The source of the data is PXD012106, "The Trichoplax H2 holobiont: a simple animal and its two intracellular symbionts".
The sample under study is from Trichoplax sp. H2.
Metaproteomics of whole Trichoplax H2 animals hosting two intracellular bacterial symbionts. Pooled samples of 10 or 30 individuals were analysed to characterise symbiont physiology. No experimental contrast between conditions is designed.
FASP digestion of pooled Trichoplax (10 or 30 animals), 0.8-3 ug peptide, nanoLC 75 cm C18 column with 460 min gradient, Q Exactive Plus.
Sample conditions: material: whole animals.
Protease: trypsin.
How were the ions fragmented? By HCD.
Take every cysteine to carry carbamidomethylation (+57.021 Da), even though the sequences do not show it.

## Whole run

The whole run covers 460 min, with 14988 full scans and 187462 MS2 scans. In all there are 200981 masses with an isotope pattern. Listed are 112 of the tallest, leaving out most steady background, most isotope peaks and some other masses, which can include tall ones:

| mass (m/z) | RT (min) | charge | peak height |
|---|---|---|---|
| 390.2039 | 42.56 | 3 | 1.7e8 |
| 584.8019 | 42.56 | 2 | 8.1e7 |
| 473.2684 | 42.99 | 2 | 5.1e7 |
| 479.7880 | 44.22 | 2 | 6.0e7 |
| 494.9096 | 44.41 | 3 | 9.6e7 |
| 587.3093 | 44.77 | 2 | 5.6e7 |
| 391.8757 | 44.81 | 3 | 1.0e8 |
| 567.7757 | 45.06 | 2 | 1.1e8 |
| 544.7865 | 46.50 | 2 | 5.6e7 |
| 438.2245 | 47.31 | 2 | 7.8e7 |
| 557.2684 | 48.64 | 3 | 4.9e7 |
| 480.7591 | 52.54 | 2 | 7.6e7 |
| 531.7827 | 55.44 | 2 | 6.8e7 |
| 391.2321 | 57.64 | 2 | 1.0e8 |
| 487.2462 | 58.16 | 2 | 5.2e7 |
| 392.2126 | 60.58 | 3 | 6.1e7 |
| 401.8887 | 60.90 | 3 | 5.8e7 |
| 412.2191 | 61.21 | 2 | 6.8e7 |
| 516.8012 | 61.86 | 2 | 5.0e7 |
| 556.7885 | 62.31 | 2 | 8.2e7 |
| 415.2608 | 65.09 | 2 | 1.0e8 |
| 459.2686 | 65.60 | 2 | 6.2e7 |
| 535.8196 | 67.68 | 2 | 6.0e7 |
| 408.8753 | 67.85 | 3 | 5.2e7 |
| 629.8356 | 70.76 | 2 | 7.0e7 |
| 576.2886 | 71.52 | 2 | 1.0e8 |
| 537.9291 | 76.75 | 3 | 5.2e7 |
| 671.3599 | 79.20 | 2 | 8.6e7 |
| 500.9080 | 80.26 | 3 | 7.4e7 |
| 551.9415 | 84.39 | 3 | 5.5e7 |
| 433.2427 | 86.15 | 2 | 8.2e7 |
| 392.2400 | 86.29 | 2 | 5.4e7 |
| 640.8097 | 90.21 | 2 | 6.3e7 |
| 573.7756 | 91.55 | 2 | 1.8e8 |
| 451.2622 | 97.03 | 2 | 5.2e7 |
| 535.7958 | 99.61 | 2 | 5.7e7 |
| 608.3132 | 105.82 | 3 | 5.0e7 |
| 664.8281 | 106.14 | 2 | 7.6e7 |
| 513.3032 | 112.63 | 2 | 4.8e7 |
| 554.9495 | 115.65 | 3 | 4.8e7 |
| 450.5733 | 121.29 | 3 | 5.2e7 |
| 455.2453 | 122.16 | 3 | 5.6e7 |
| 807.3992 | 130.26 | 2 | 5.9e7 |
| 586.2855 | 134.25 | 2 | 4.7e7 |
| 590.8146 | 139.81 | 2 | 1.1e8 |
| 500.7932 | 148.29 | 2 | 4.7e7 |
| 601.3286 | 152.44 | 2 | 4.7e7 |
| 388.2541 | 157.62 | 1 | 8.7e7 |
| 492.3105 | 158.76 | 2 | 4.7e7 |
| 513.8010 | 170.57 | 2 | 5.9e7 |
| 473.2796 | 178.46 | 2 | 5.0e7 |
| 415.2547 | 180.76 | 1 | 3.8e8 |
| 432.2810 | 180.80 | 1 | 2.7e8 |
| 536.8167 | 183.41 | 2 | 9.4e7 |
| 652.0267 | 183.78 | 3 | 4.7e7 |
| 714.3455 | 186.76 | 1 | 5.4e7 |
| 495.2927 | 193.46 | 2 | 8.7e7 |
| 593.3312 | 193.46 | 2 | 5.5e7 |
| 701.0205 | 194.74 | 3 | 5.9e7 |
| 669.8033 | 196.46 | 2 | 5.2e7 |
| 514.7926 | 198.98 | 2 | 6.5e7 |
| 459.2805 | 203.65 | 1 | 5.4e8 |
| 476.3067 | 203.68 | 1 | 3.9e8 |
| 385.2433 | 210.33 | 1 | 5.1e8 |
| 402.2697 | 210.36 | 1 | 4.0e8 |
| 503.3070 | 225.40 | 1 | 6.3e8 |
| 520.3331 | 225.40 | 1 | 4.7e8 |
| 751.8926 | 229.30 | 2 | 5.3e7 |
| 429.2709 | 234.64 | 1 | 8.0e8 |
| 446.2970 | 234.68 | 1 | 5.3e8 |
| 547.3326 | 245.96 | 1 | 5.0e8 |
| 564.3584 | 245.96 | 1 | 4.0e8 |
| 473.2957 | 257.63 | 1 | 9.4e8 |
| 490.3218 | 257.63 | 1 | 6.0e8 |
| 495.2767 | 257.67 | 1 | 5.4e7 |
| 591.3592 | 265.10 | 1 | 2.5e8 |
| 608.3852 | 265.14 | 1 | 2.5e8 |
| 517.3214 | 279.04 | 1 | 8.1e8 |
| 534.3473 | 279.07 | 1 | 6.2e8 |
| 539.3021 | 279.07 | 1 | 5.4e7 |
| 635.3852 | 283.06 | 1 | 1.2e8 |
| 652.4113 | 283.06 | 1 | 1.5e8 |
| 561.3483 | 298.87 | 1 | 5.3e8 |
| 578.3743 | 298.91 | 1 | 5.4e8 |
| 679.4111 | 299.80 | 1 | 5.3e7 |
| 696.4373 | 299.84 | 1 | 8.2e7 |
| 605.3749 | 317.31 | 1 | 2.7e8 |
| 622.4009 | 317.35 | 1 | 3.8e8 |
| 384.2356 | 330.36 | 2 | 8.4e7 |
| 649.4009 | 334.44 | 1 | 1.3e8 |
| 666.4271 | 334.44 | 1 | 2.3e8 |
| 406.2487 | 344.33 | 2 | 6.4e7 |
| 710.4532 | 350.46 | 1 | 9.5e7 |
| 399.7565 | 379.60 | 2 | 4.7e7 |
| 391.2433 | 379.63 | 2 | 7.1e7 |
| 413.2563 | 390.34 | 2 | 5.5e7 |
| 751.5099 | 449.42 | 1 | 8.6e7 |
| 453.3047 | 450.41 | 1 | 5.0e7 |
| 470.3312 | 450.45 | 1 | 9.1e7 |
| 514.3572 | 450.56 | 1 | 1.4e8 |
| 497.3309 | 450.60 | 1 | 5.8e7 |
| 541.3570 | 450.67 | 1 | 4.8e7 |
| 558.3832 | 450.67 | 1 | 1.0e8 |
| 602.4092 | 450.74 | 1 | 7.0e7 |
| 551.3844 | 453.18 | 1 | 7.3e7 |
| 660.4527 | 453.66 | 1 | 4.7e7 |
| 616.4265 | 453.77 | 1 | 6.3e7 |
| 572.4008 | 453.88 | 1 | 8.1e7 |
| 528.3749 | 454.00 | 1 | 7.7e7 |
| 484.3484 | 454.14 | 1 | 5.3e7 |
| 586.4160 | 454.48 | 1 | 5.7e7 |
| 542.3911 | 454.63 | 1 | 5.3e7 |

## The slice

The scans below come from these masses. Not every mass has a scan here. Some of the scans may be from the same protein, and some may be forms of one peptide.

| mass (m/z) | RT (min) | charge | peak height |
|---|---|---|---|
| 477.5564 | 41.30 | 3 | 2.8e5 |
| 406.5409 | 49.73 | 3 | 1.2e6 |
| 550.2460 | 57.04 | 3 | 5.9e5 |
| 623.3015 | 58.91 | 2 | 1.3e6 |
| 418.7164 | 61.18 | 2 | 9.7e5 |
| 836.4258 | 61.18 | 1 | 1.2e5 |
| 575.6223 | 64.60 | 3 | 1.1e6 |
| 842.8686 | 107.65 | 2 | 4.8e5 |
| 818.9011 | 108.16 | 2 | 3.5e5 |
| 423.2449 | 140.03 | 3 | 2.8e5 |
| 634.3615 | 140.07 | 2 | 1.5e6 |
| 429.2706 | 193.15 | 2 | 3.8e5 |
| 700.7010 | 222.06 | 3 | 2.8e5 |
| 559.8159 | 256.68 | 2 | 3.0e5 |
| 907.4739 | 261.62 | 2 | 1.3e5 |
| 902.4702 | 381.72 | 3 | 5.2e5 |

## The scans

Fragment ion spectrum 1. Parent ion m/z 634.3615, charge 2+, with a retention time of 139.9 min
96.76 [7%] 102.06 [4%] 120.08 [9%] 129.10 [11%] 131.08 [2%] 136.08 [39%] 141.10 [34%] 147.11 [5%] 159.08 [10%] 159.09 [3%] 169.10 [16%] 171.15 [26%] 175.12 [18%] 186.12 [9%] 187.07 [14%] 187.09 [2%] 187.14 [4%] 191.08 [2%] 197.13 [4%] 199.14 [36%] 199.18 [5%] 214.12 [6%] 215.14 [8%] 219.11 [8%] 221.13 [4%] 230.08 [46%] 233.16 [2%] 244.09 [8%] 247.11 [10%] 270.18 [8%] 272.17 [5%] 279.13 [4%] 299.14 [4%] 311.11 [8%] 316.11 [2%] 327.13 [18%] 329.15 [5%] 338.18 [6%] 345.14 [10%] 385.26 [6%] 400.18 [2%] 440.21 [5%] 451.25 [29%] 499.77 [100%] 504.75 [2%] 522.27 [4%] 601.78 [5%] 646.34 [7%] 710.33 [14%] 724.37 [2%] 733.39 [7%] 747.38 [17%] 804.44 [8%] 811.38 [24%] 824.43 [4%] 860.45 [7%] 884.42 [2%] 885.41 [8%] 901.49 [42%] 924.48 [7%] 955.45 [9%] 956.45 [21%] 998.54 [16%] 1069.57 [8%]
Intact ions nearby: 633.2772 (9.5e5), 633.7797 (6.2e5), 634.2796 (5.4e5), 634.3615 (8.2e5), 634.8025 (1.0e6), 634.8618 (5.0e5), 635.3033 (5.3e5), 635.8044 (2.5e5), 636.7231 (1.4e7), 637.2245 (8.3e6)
Peak annotations: {"175.12": "y1 +R", "385.26": "y3 +PI", "733.39": "y6 +GYQ", "804.44": "y7 +A", "901.49": "y8 +P", "451.25": "y8^2", "998.54": "y9 +P", "499.77": "y9^2", "1069.57": "y10 +A", "199.14": "b2 +VV", "270.18": "b3 +A", "171.15": "a2", "141.10": "int. AP-28", "169.10": "int. AP", "136.08": "imm Y"}
Interpretation: VVAPPAGYQPIR 99%
Protein: Splicing factor 3B subunit 1 (TRIADDRAFT_54034, B3RQX5, Trichoplax adhaerens)
Likely also present: DAGTITGMTVM[Oxidation]R, charge 2, m/z 634.80; its peaks: b2 187.07, b3 244.09, b4 345.14, y4 522.27, y6 710.33, y7 811.38

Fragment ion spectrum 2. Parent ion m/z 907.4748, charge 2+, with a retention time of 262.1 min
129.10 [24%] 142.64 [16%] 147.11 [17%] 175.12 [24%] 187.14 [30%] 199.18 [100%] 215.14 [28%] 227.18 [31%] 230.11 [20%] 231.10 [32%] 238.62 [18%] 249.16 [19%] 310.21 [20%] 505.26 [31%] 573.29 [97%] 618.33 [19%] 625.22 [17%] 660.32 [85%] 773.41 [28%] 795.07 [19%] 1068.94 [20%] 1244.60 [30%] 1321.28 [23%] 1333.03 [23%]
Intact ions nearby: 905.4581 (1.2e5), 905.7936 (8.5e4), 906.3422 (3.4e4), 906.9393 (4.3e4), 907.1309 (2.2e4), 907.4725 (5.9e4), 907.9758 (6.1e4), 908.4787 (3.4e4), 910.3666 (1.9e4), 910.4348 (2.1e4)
Peak annotations: {"147.11": "y1 +K", "573.29": "y5", "660.32": "y6 +S", "773.41": "y7 +L", "1244.60": "y11", "227.18": "b2 +LL", "129.10": "y1-18", "310.21": "b3-18", "199.18": "a2", "187.14": "int. LT-28", "215.14": "int. LT", "231.10": "int. TE"}
Interpretation: LLTEIDENLLSPEEAK 90%
Protein: Splicing factor 3B subunit 1 (TRIADDRAFT_54034, B3RQX5, Trichoplax adhaerens)

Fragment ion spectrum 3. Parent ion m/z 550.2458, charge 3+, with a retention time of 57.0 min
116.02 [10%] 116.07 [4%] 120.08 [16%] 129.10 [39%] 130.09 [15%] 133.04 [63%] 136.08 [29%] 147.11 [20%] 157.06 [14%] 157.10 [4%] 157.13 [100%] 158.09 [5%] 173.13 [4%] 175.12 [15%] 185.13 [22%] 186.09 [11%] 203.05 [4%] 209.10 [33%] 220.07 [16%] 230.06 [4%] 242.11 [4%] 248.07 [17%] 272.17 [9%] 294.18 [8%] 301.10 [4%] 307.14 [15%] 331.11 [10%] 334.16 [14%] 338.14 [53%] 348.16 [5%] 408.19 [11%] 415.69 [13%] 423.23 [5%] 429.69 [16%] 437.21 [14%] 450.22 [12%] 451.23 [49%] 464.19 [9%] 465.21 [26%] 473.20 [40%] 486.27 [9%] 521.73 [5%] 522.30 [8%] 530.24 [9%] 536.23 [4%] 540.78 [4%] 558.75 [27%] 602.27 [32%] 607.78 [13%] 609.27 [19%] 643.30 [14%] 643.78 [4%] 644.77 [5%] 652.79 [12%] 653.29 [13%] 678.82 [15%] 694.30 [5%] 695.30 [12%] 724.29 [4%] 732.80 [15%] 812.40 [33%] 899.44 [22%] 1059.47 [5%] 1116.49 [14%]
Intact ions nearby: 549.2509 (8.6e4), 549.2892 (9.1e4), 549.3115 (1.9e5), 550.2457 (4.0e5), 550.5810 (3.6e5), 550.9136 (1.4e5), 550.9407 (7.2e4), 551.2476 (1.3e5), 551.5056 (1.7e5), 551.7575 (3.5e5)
Peak annotations: {"147.11": "y1 +K", "307.14": "y2 +C", "408.19": "y3 +T", "465.21": "y4 +G", "602.27": "y5 +H", "812.40": "y7 +PI", "899.44": "y8 +S", "450.22": "y8^2", "1059.47": "y9 +C", "530.24": "y9^2", "1116.49": "y10 +G", "558.75": "y10^2", "609.27": "y11^2 +T", "652.79": "y12^2 +S", "732.80": "y13^2 +C", "185.13": "b2 +AI", "129.10": "y1-18", "130.09": "y1-17", "521.73": "y9-17^2", "643.78": "y12-18^2", "724.29": "y13-17^2", "157.13": "a2", "133.04": "imm C(cam)", "653.29": "y12^2 iso1"}
Interpretation: AICSTGCSPIHGTCK 99%
Protein: Fibronectin type-III domain-containing protein (TRIADDRAFT_55383, B3RUR4, Trichoplax adhaerens)

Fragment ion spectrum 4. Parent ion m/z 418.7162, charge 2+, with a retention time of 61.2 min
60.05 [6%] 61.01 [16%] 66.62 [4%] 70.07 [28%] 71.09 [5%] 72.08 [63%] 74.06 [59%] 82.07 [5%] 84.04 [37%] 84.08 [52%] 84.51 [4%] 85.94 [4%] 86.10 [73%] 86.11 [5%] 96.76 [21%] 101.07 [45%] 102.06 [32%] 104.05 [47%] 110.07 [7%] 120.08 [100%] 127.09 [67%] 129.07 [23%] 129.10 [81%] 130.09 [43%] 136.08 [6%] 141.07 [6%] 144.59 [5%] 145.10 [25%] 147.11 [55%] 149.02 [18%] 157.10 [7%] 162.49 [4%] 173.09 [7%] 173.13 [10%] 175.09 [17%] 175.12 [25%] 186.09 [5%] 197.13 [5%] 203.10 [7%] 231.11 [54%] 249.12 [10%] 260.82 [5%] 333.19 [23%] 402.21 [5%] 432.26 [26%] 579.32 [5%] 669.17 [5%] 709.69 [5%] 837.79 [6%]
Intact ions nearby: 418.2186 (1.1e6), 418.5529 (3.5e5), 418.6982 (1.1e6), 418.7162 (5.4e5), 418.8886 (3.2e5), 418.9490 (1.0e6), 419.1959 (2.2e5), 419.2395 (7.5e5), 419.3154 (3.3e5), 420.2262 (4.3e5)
Peak annotations: {"175.12": "y1 +R", "333.19": "y3 +SA", "432.26": "y4 +V", "579.32": "y5 +F", "129.07": "b2 +GA", "101.07": "a2", "60.05": "imm S", "72.08": "imm V", "84.04": "imm E-18", "102.06": "imm E", "120.08": "imm F"}
Interpretation: GAEFVSAR 85%; or other 15%
Protein: Splicing factor 3B subunit 1 (TRIADDRAFT_54034, B3RQX5, Trichoplax adhaerens)

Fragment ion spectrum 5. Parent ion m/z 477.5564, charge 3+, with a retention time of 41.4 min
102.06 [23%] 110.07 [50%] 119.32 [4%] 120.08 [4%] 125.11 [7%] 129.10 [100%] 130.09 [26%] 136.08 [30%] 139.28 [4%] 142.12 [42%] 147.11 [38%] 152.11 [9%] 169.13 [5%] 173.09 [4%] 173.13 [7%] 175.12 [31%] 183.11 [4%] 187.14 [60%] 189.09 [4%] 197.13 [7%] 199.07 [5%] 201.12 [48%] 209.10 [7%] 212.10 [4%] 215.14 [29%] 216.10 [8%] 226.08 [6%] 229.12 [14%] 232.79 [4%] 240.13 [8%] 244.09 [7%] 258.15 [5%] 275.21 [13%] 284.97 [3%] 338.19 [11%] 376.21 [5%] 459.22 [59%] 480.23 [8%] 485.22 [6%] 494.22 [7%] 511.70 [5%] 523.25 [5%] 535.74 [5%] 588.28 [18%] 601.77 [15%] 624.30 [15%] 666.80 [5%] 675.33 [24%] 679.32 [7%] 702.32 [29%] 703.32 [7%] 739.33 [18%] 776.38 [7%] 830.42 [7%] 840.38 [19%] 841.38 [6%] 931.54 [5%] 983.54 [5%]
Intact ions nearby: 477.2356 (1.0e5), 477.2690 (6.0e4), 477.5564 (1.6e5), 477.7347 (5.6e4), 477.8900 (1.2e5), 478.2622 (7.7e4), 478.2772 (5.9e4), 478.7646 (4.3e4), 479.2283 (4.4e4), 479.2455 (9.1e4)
Peak annotations: {"175.12": "y1 +R", "338.19": "y2 +Y", "588.28": "y4 +SY", "702.32": "y5 +N", "830.42": "y6 +K", "480.23": "y7^2 +E", "601.77": "y9^2 +NE", "229.12": "b2 +VE", "535.74": "y8-18^2", "201.12": "a2", "459.22": "int. EKNS", "102.06": "imm E", "136.08": "imm Y"}
Interpretation: VENEEKNSYYR 99%
Protein: Splicing factor 3B subunit 1 (TRIADDRAFT_54034, B3RQX5, Trichoplax adhaerens)

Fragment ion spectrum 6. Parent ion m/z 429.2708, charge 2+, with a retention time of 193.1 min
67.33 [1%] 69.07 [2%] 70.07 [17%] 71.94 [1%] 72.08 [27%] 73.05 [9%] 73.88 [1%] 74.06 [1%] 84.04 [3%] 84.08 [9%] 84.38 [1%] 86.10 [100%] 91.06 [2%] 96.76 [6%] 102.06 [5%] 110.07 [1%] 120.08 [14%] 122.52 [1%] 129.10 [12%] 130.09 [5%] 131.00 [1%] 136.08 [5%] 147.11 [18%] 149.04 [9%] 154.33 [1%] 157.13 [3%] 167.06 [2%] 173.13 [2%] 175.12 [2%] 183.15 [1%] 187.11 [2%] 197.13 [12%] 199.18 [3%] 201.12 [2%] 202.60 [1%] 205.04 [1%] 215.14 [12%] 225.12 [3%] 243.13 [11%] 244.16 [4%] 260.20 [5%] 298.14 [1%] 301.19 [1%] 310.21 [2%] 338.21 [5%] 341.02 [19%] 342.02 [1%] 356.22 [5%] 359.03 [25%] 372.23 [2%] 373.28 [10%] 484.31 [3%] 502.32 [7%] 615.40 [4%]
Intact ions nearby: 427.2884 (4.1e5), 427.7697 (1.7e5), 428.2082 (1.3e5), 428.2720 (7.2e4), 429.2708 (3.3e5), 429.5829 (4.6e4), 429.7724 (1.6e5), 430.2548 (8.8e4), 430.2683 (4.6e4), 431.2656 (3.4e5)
Peak annotations: {"147.11": "y1 +K", "260.20": "y2 +L", "373.28": "y3 +L", "502.32": "y4 +E", "615.40": "y5 +L", "243.13": "b2 +EL", "356.22": "b3 +L", "129.10": "y1-18", "130.09": "y1-17", "484.31": "y4-18", "225.12": "b2-18", "338.21": "b3-18", "102.06": "a1", "215.14": "a2", "84.04": "imm E-18", "84.08": "imm K-17", "86.10": "imm L/I"}
Interpretation: ELLELLK 70%; or ELIELIK 15%; or ELLELIK 5%
Protein: Splicing factor 3B subunit 1 (TRIADDRAFT_54034, B3RQX5, Trichoplax adhaerens)

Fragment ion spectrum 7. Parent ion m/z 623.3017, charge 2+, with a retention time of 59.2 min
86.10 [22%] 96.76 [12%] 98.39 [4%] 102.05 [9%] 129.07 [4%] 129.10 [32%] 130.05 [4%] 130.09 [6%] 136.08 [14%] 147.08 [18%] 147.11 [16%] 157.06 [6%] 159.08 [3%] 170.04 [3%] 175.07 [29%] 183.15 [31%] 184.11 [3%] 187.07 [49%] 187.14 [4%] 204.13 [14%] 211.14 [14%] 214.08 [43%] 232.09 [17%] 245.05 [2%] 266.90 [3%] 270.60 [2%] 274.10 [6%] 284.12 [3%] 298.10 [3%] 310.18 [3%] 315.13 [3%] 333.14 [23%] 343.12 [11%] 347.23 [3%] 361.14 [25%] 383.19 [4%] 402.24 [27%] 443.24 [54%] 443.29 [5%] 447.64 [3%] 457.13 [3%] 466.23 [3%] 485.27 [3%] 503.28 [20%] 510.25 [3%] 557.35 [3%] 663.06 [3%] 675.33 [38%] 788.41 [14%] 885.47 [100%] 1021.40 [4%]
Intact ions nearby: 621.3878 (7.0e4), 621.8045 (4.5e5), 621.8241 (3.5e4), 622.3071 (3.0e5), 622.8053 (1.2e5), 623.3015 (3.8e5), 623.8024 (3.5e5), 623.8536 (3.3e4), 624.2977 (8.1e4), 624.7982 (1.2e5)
Peak annotations: {"147.11": "y1 +K", "402.24": "y4 +PSA", "503.28": "y5 +T", "675.33": "y7 +GD", "788.41": "y8 +I", "885.47": "y9 +P", "443.24": "y9^2", "175.07": "b2 +SS", "232.09": "b3 +G", "361.14": "b4 +E", "129.10": "y1-18", "130.09": "y1-17", "485.27": "y5-18", "157.06": "b2-18", "214.08": "b3-18", "343.12": "b4-18", "147.08": "a2", "333.14": "a4", "159.08": "int. SA", "183.15": "int. PI-28", "187.07": "int. GE", "211.14": "int. PI", "274.10": "int. SGE", "284.12": "int. GEP", "383.19": "int. PIGD", "86.10": "imm L/I", "102.05": "imm E"}
Interpretation: SSGEPIGDTPSAK 99%
Protein: Splicing factor 3B subunit 1 (TRIADDRAFT_54034, B3RQX5, Trichoplax adhaerens)

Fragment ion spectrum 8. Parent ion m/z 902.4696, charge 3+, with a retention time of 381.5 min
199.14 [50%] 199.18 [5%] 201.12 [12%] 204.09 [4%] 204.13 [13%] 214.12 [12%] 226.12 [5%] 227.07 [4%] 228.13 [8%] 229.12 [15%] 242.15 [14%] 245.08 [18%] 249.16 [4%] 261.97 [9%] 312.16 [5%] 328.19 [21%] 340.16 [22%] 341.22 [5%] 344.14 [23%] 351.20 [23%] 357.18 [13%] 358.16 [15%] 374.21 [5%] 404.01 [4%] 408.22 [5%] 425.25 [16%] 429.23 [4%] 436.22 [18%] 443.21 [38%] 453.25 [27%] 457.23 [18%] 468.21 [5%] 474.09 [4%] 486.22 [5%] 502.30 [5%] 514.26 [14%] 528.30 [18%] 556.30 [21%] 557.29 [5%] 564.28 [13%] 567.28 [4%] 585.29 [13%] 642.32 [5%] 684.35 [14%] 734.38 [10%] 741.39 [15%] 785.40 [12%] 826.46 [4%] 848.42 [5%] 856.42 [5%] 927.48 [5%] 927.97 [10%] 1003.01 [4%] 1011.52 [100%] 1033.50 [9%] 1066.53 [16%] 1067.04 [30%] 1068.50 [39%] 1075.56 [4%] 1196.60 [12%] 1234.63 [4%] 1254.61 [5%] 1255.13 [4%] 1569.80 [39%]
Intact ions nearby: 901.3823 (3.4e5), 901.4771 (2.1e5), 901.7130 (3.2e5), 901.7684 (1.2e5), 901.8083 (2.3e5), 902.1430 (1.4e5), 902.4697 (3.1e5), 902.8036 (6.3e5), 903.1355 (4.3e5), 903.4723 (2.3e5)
Peak annotations: {"204.13": "y2 +GK", "351.20": "y3 +F", "514.26": "y4 +Y", "642.32": "y5 +Q", "741.39": "y6 +V", "856.42": "y7 +D", "486.22": "y8^2 +D", "1068.50": "y9 +P", "1196.60": "y10 +K", "1569.80": "y13 +PYL", "785.40": "y13^2", "927.48": "y16^2 +GNL", "1011.52": "y18^2 +PA", "1075.56": "y19^2 +Q", "199.14": "b2 +VV", "328.19": "b3 +E", "443.21": "b4 +D", "556.30": "b5 +L", "684.35": "b6 +Q", "1003.01": "y18-17^2", "1066.53": "y19-18^2", "1067.04": "y19-17^2", "528.30": "a5", "201.12": "int. VE-28", "226.12": "int. QP", "227.07": "int. ED-18", "228.13": "int. NL", "229.12": "int. VE", "242.15": "int. LQ", "245.08": "int. ED", "340.16": "int. PAGN", "344.14": "int. VED", "357.18": "int. DLQ", "358.16": "int. EDL", "453.25": "int. PAGNL", "457.23": "int. VEDL", "502.30": "int. PYLK"}
Interpretation: VVEDLQPAGNLPYLKPDDVQYFGK 99%
Protein: Splicing factor 3B subunit 1 (TRIADDRAFT_54034, B3RQX5, Trichoplax adhaerens)

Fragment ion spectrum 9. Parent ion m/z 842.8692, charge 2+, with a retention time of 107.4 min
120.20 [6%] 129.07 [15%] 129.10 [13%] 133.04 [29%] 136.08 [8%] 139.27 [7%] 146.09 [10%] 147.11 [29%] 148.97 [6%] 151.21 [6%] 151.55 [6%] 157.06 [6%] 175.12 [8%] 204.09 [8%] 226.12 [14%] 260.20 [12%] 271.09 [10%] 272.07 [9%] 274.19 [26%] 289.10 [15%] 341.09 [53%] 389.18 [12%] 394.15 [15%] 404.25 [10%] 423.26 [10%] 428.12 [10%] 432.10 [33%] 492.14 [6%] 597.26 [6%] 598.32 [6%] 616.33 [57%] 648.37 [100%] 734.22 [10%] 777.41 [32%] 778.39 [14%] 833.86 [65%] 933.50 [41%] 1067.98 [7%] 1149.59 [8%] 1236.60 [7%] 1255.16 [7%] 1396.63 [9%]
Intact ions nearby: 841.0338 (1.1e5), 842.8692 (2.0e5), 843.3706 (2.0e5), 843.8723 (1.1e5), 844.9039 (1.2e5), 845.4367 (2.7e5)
Peak annotations: {"147.11": "y1 +K", "260.20": "y2 +I", "423.26": "y3 +Y", "648.37": "y5 +PQ", "777.41": "y6 +E", "933.50": "y8 +GV", "1149.59": "y10 +TD", "1236.60": "y11 +S", "1396.63": "y12 +C", "289.10": "b2 +QC", "129.10": "y1-18", "271.09": "b2-18", "272.07": "b2-17", "432.10": "b3-17", "734.22": "b6-18", "833.86": "parent-18^2", "226.12": "int. PQ", "389.18": "int. PQY", "133.04": "imm C(cam)", "136.08": "imm Y"}
Interpretation: QCCSTDGVEPQYIK 99%
Protein: Splicing factor 3B subunit 1 (TRIADDRAFT_54034, B3RQX5, Trichoplax adhaerens)

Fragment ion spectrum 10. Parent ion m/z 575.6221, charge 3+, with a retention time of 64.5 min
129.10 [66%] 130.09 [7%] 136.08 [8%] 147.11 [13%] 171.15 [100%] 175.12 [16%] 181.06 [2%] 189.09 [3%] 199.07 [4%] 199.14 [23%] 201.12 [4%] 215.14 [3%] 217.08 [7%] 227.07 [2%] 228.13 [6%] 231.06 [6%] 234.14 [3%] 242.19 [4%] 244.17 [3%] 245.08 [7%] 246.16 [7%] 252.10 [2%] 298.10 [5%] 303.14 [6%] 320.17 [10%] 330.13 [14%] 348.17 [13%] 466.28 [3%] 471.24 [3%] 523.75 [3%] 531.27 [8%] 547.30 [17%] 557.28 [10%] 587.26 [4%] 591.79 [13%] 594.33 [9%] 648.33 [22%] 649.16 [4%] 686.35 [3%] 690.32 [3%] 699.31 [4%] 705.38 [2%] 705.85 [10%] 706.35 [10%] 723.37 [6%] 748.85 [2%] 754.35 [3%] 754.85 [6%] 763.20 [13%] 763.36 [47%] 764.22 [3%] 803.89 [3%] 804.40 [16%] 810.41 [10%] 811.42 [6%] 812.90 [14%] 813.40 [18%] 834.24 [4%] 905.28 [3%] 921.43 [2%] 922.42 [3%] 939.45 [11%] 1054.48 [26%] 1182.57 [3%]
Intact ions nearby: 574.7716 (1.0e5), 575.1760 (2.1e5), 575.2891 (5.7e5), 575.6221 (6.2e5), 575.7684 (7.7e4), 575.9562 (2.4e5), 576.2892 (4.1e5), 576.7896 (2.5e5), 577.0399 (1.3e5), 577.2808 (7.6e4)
Peak annotations: {"147.11": "y1 +K", "466.28": "y3 +YR", "594.33": "y4 +Q", "723.37": "y5 +E", "810.41": "y6 +S", "939.45": "y7 +E", "1054.48": "y8 +D", "1182.57": "y9 +K", "591.79": "y9^2", "648.33": "y10^2 +L", "705.85": "y11^2 +D", "763.36": "y12^2 +D", "812.90": "y13^2 +V", "199.14": "b2 +VV", "129.10": "y1-18", "130.09": "y1-17", "705.38": "y5-18", "706.35": "y5-17", "921.43": "y7-18", "922.42": "y7-17", "754.35": "y12-18^2", "754.85": "y12-17^2", "803.89": "y13-18^2", "171.15": "a2", "189.09": "int. ES-28", "199.07": "int. ES-18", "217.08": "int. ES", "227.07": "int. DE-18", "231.06": "int. DD", "242.19": "int. LK", "245.08": "int. DE", "320.17": "int. YR", "330.13": "int. VDD", "136.08": "imm Y", "813.40": "y13^2 iso1"}
Interpretation: VVDDLKDESEQYRK picked at isotope +1 99%
Protein: Splicing factor 3B subunit 1 (TRIADDRAFT_54034, B3RQX5, Trichoplax adhaerens)

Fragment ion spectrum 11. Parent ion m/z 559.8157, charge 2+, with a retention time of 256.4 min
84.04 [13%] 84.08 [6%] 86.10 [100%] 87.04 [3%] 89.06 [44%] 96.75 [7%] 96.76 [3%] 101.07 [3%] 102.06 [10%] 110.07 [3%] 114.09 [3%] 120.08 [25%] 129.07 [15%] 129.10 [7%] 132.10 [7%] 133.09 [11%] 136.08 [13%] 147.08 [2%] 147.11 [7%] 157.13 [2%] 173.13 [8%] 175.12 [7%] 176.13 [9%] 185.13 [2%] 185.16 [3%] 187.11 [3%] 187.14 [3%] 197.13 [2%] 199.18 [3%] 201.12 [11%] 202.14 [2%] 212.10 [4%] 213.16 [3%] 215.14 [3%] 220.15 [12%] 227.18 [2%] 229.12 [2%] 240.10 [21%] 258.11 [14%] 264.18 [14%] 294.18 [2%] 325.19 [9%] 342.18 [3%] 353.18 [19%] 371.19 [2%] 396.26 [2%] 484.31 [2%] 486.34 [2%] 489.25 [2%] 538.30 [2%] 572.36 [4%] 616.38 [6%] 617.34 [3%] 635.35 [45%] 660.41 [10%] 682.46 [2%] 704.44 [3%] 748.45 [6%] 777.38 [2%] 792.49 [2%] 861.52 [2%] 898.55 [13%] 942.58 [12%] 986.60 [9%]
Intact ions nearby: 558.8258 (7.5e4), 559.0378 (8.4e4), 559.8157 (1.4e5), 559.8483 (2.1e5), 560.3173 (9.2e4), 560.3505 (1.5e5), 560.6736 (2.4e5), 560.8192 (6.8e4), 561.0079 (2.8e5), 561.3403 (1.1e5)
Peak annotations: {"147.11": "y1 +K", "294.18": "y2 +F", "538.30": "y4 +PF", "635.35": "y5 +P", "748.45": "y6 +L", "861.52": "y7 +I", "258.11": "b2 +EQ", "371.19": "b3 +I", "129.10": "y1-18", "240.10": "b2-18", "353.18": "b3-18", "102.06": "a1", "199.18": "int. IL-28", "227.18": "int. IL", "342.18": "int. PPF", "489.25": "int. PPFF", "84.04": "imm E-18", "84.08": "imm K-17", "86.10": "imm L/I", "101.07": "imm Q", "120.08": "imm F"}
Interpretation: EQILPPFFK 99%
Protein: Splicing factor 3B subunit 1 (TRIADDRAFT_54034, B3RQX5, Trichoplax adhaerens)

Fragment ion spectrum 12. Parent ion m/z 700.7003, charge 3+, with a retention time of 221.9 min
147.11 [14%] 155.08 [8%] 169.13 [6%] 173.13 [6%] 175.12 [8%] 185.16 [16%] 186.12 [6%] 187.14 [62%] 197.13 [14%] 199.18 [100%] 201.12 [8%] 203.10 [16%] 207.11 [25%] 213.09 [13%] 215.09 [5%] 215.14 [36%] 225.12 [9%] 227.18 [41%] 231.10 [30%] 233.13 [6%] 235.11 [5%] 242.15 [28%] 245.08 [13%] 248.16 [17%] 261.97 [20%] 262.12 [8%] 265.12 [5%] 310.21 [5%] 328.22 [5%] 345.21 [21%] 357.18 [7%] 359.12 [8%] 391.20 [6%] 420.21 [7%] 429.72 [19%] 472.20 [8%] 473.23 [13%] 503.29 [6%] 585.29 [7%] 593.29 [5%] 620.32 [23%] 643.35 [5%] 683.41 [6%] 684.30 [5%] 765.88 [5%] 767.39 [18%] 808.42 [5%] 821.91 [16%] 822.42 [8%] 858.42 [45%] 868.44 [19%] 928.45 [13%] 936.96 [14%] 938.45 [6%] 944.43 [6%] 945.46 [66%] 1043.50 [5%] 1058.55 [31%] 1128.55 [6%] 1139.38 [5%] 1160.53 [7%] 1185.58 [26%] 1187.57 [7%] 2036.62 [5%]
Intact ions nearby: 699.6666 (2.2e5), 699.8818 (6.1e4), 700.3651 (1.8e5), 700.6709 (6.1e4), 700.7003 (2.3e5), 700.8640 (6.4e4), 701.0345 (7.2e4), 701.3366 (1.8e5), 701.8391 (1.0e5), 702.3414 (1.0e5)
Peak annotations: {"175.12": "y1 +R", "503.29": "y4 +AKE", "858.42": "y7 +PEE", "429.72": "y7^2", "945.46": "y8 +S", "473.23": "y8^2", "1058.55": "y9 +L", "643.35": "y11^2 +NL", "821.91": "y14^2 +IDE", "936.96": "y16^2 +TE", "227.18": "b2 +LL", "328.22": "b3 +T", "928.45": "b8", "310.21": "b3-18", "199.18": "a2", "357.18": "int. ENL", "359.12": "int. DEN", "472.20": "int. IDEN"}
Interpretation: LLTEIDENLLSPEEAKER picked at isotope +1 99%
Protein: Splicing factor 3B subunit 1 (TRIADDRAFT_54034, B3RQX5, Trichoplax adhaerens)

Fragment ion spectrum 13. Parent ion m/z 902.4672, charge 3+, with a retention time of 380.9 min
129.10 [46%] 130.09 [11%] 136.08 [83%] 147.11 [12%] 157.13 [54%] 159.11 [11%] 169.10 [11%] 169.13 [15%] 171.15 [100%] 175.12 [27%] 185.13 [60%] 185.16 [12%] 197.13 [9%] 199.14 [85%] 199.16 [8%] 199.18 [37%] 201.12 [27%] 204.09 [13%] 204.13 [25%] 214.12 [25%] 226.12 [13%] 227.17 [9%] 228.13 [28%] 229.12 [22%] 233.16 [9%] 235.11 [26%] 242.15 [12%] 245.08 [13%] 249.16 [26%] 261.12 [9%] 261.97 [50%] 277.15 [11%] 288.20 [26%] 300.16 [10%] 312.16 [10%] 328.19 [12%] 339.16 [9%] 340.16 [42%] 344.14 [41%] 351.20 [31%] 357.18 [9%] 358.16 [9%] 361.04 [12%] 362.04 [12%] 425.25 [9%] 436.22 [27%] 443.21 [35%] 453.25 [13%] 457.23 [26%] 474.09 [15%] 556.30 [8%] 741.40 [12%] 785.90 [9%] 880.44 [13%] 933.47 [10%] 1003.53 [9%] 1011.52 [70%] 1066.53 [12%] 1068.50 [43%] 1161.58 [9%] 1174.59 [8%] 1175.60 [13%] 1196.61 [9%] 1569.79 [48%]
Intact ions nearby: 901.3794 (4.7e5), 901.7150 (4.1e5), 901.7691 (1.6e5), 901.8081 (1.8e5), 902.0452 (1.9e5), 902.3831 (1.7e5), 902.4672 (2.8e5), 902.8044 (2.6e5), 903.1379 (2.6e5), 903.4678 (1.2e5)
Same precursor as scan 8. Recurring here: that scan's b5, y2, y3, y6, y9, y10, y13 and y18^2.
Peak annotations: {"147.11": "y1 +K", "204.13": "y2 +G", "351.20": "y3 +F", "741.40": "y6 +VQY", "1068.50": "y9 +PDD", "1196.61": "y10 +K", "1569.79": "y13 +PYL", "1011.52": "y18^2", "199.14": "b2 +VV", "328.19": "b3 +E", "443.21": "b4 +D", "556.30": "b5 +L", "129.10": "y1-18", "130.09": "y1-17", "1066.53": "y19-18^2", "171.15": "a2", "226.12": "int. PAG", "344.14": "int. VED", "357.18": "int. DLQ", "358.16": "int. EDL", "453.25": "int. PAGNL", "457.23": "int. VEDL", "136.08": "imm Y"}
Interpretation: VVEDLQPAGNLPYLKPDDVQYFGK 99%
Protein: Splicing factor 3B subunit 1 (TRIADDRAFT_54034, B3RQX5, Trichoplax adhaerens)

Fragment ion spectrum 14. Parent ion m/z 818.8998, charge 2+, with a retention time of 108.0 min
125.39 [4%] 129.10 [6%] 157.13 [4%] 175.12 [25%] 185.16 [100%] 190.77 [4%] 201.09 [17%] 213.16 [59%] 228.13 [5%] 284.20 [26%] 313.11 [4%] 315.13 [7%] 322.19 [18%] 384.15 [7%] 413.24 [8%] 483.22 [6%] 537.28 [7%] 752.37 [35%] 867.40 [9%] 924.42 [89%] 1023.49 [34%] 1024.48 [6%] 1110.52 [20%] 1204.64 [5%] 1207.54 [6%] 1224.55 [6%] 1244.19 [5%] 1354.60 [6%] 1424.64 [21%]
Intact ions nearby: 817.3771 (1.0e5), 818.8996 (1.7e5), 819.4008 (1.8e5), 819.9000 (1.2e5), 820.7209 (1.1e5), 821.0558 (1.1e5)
Peak annotations: {"175.12": "y1 +R", "322.19": "y2 +F", "537.28": "y4 +SQ", "752.37": "y6 +SQ", "867.40": "y7 +D", "924.42": "y8 +G", "1023.49": "y9 +V", "1110.52": "y10 +S", "1224.55": "y11 +N", "1424.64": "y13 +AE", "213.16": "b2 +VI", "284.20": "b3 +A", "413.24": "b4 +E", "1207.54": "y11-17", "185.16": "a2", "201.09": "int. AE", "315.13": "int. AEN"}
Interpretation: VIAENSVGDSQSQFR 99%
Protein: Fibronectin type-III domain-containing protein (TRIADDRAFT_55383, B3RUR4, Trichoplax adhaerens)

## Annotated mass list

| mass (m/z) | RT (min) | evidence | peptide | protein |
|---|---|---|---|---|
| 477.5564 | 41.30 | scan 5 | VENEEKNSYYR | Splicing factor 3B subunit 1 (B3RQX5) |
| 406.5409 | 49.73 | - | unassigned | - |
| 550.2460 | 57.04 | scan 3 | AICSTGCSPIHGTCK | Fibronectin type-III domain-containing protein (B3RUR4) |
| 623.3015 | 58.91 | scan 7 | SSGEPIGDTPSAK | Splicing factor 3B subunit 1 (B3RQX5) |
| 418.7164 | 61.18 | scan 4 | GAEFVSAR | Splicing factor 3B subunit 1 (B3RQX5) |
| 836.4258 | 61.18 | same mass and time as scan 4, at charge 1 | GAEFVSAR | Splicing factor 3B subunit 1 (B3RQX5) |
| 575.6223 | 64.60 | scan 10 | VVDDLKDESEQYRK picked at isotope +1 | Splicing factor 3B subunit 1 (B3RQX5) |
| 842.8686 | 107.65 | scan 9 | QCCSTDGVEPQYIK | Splicing factor 3B subunit 1 (B3RQX5) |
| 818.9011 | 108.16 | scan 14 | VIAENSVGDSQSQFR | Fibronectin type-III domain-containing protein (B3RUR4) |
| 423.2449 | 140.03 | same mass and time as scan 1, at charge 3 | VVAPPAGYQPIR | Splicing factor 3B subunit 1 (B3RQX5) |
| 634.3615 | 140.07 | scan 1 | VVAPPAGYQPIR | Splicing factor 3B subunit 1 (B3RQX5) |
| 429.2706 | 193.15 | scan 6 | ELLELLK (I or L uncertain) | Splicing factor 3B subunit 1 (B3RQX5) |
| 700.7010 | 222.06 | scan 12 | LLTEIDENLLSPEEAKER picked at isotope +1 | Splicing factor 3B subunit 1 (B3RQX5) |
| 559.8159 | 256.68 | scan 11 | EQILPPFFK | Splicing factor 3B subunit 1 (B3RQX5) |
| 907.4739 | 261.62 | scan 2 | LLTEIDENLLSPEEAK | Splicing factor 3B subunit 1 (B3RQX5) |
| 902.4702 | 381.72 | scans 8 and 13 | VVEDLQPAGNLPYLKPDDVQYFGK | Splicing factor 3B subunit 1 (B3RQX5) |

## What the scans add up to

- Scans 1, 2, 4, 5, 6, 7, 8, 9, 10, 11, 12 and 13: 11 peptides of Splicing factor 3B subunit 1 (TRIADDRAFT_54034, B3RQX5, Trichoplax adhaerens). These scans cover residues 289-301, 383-394, 427-468, 712-734, 771-784, 964-971, 979-985 and 1205-1215 of its 1222 residues.
- Scans 3 and 14: 2 peptides of Fibronectin type-III domain-containing protein (TRIADDRAFT_55383, B3RUR4, Trichoplax adhaerens). These scans cover residues 153-167 and 456-470 of its 574 residues.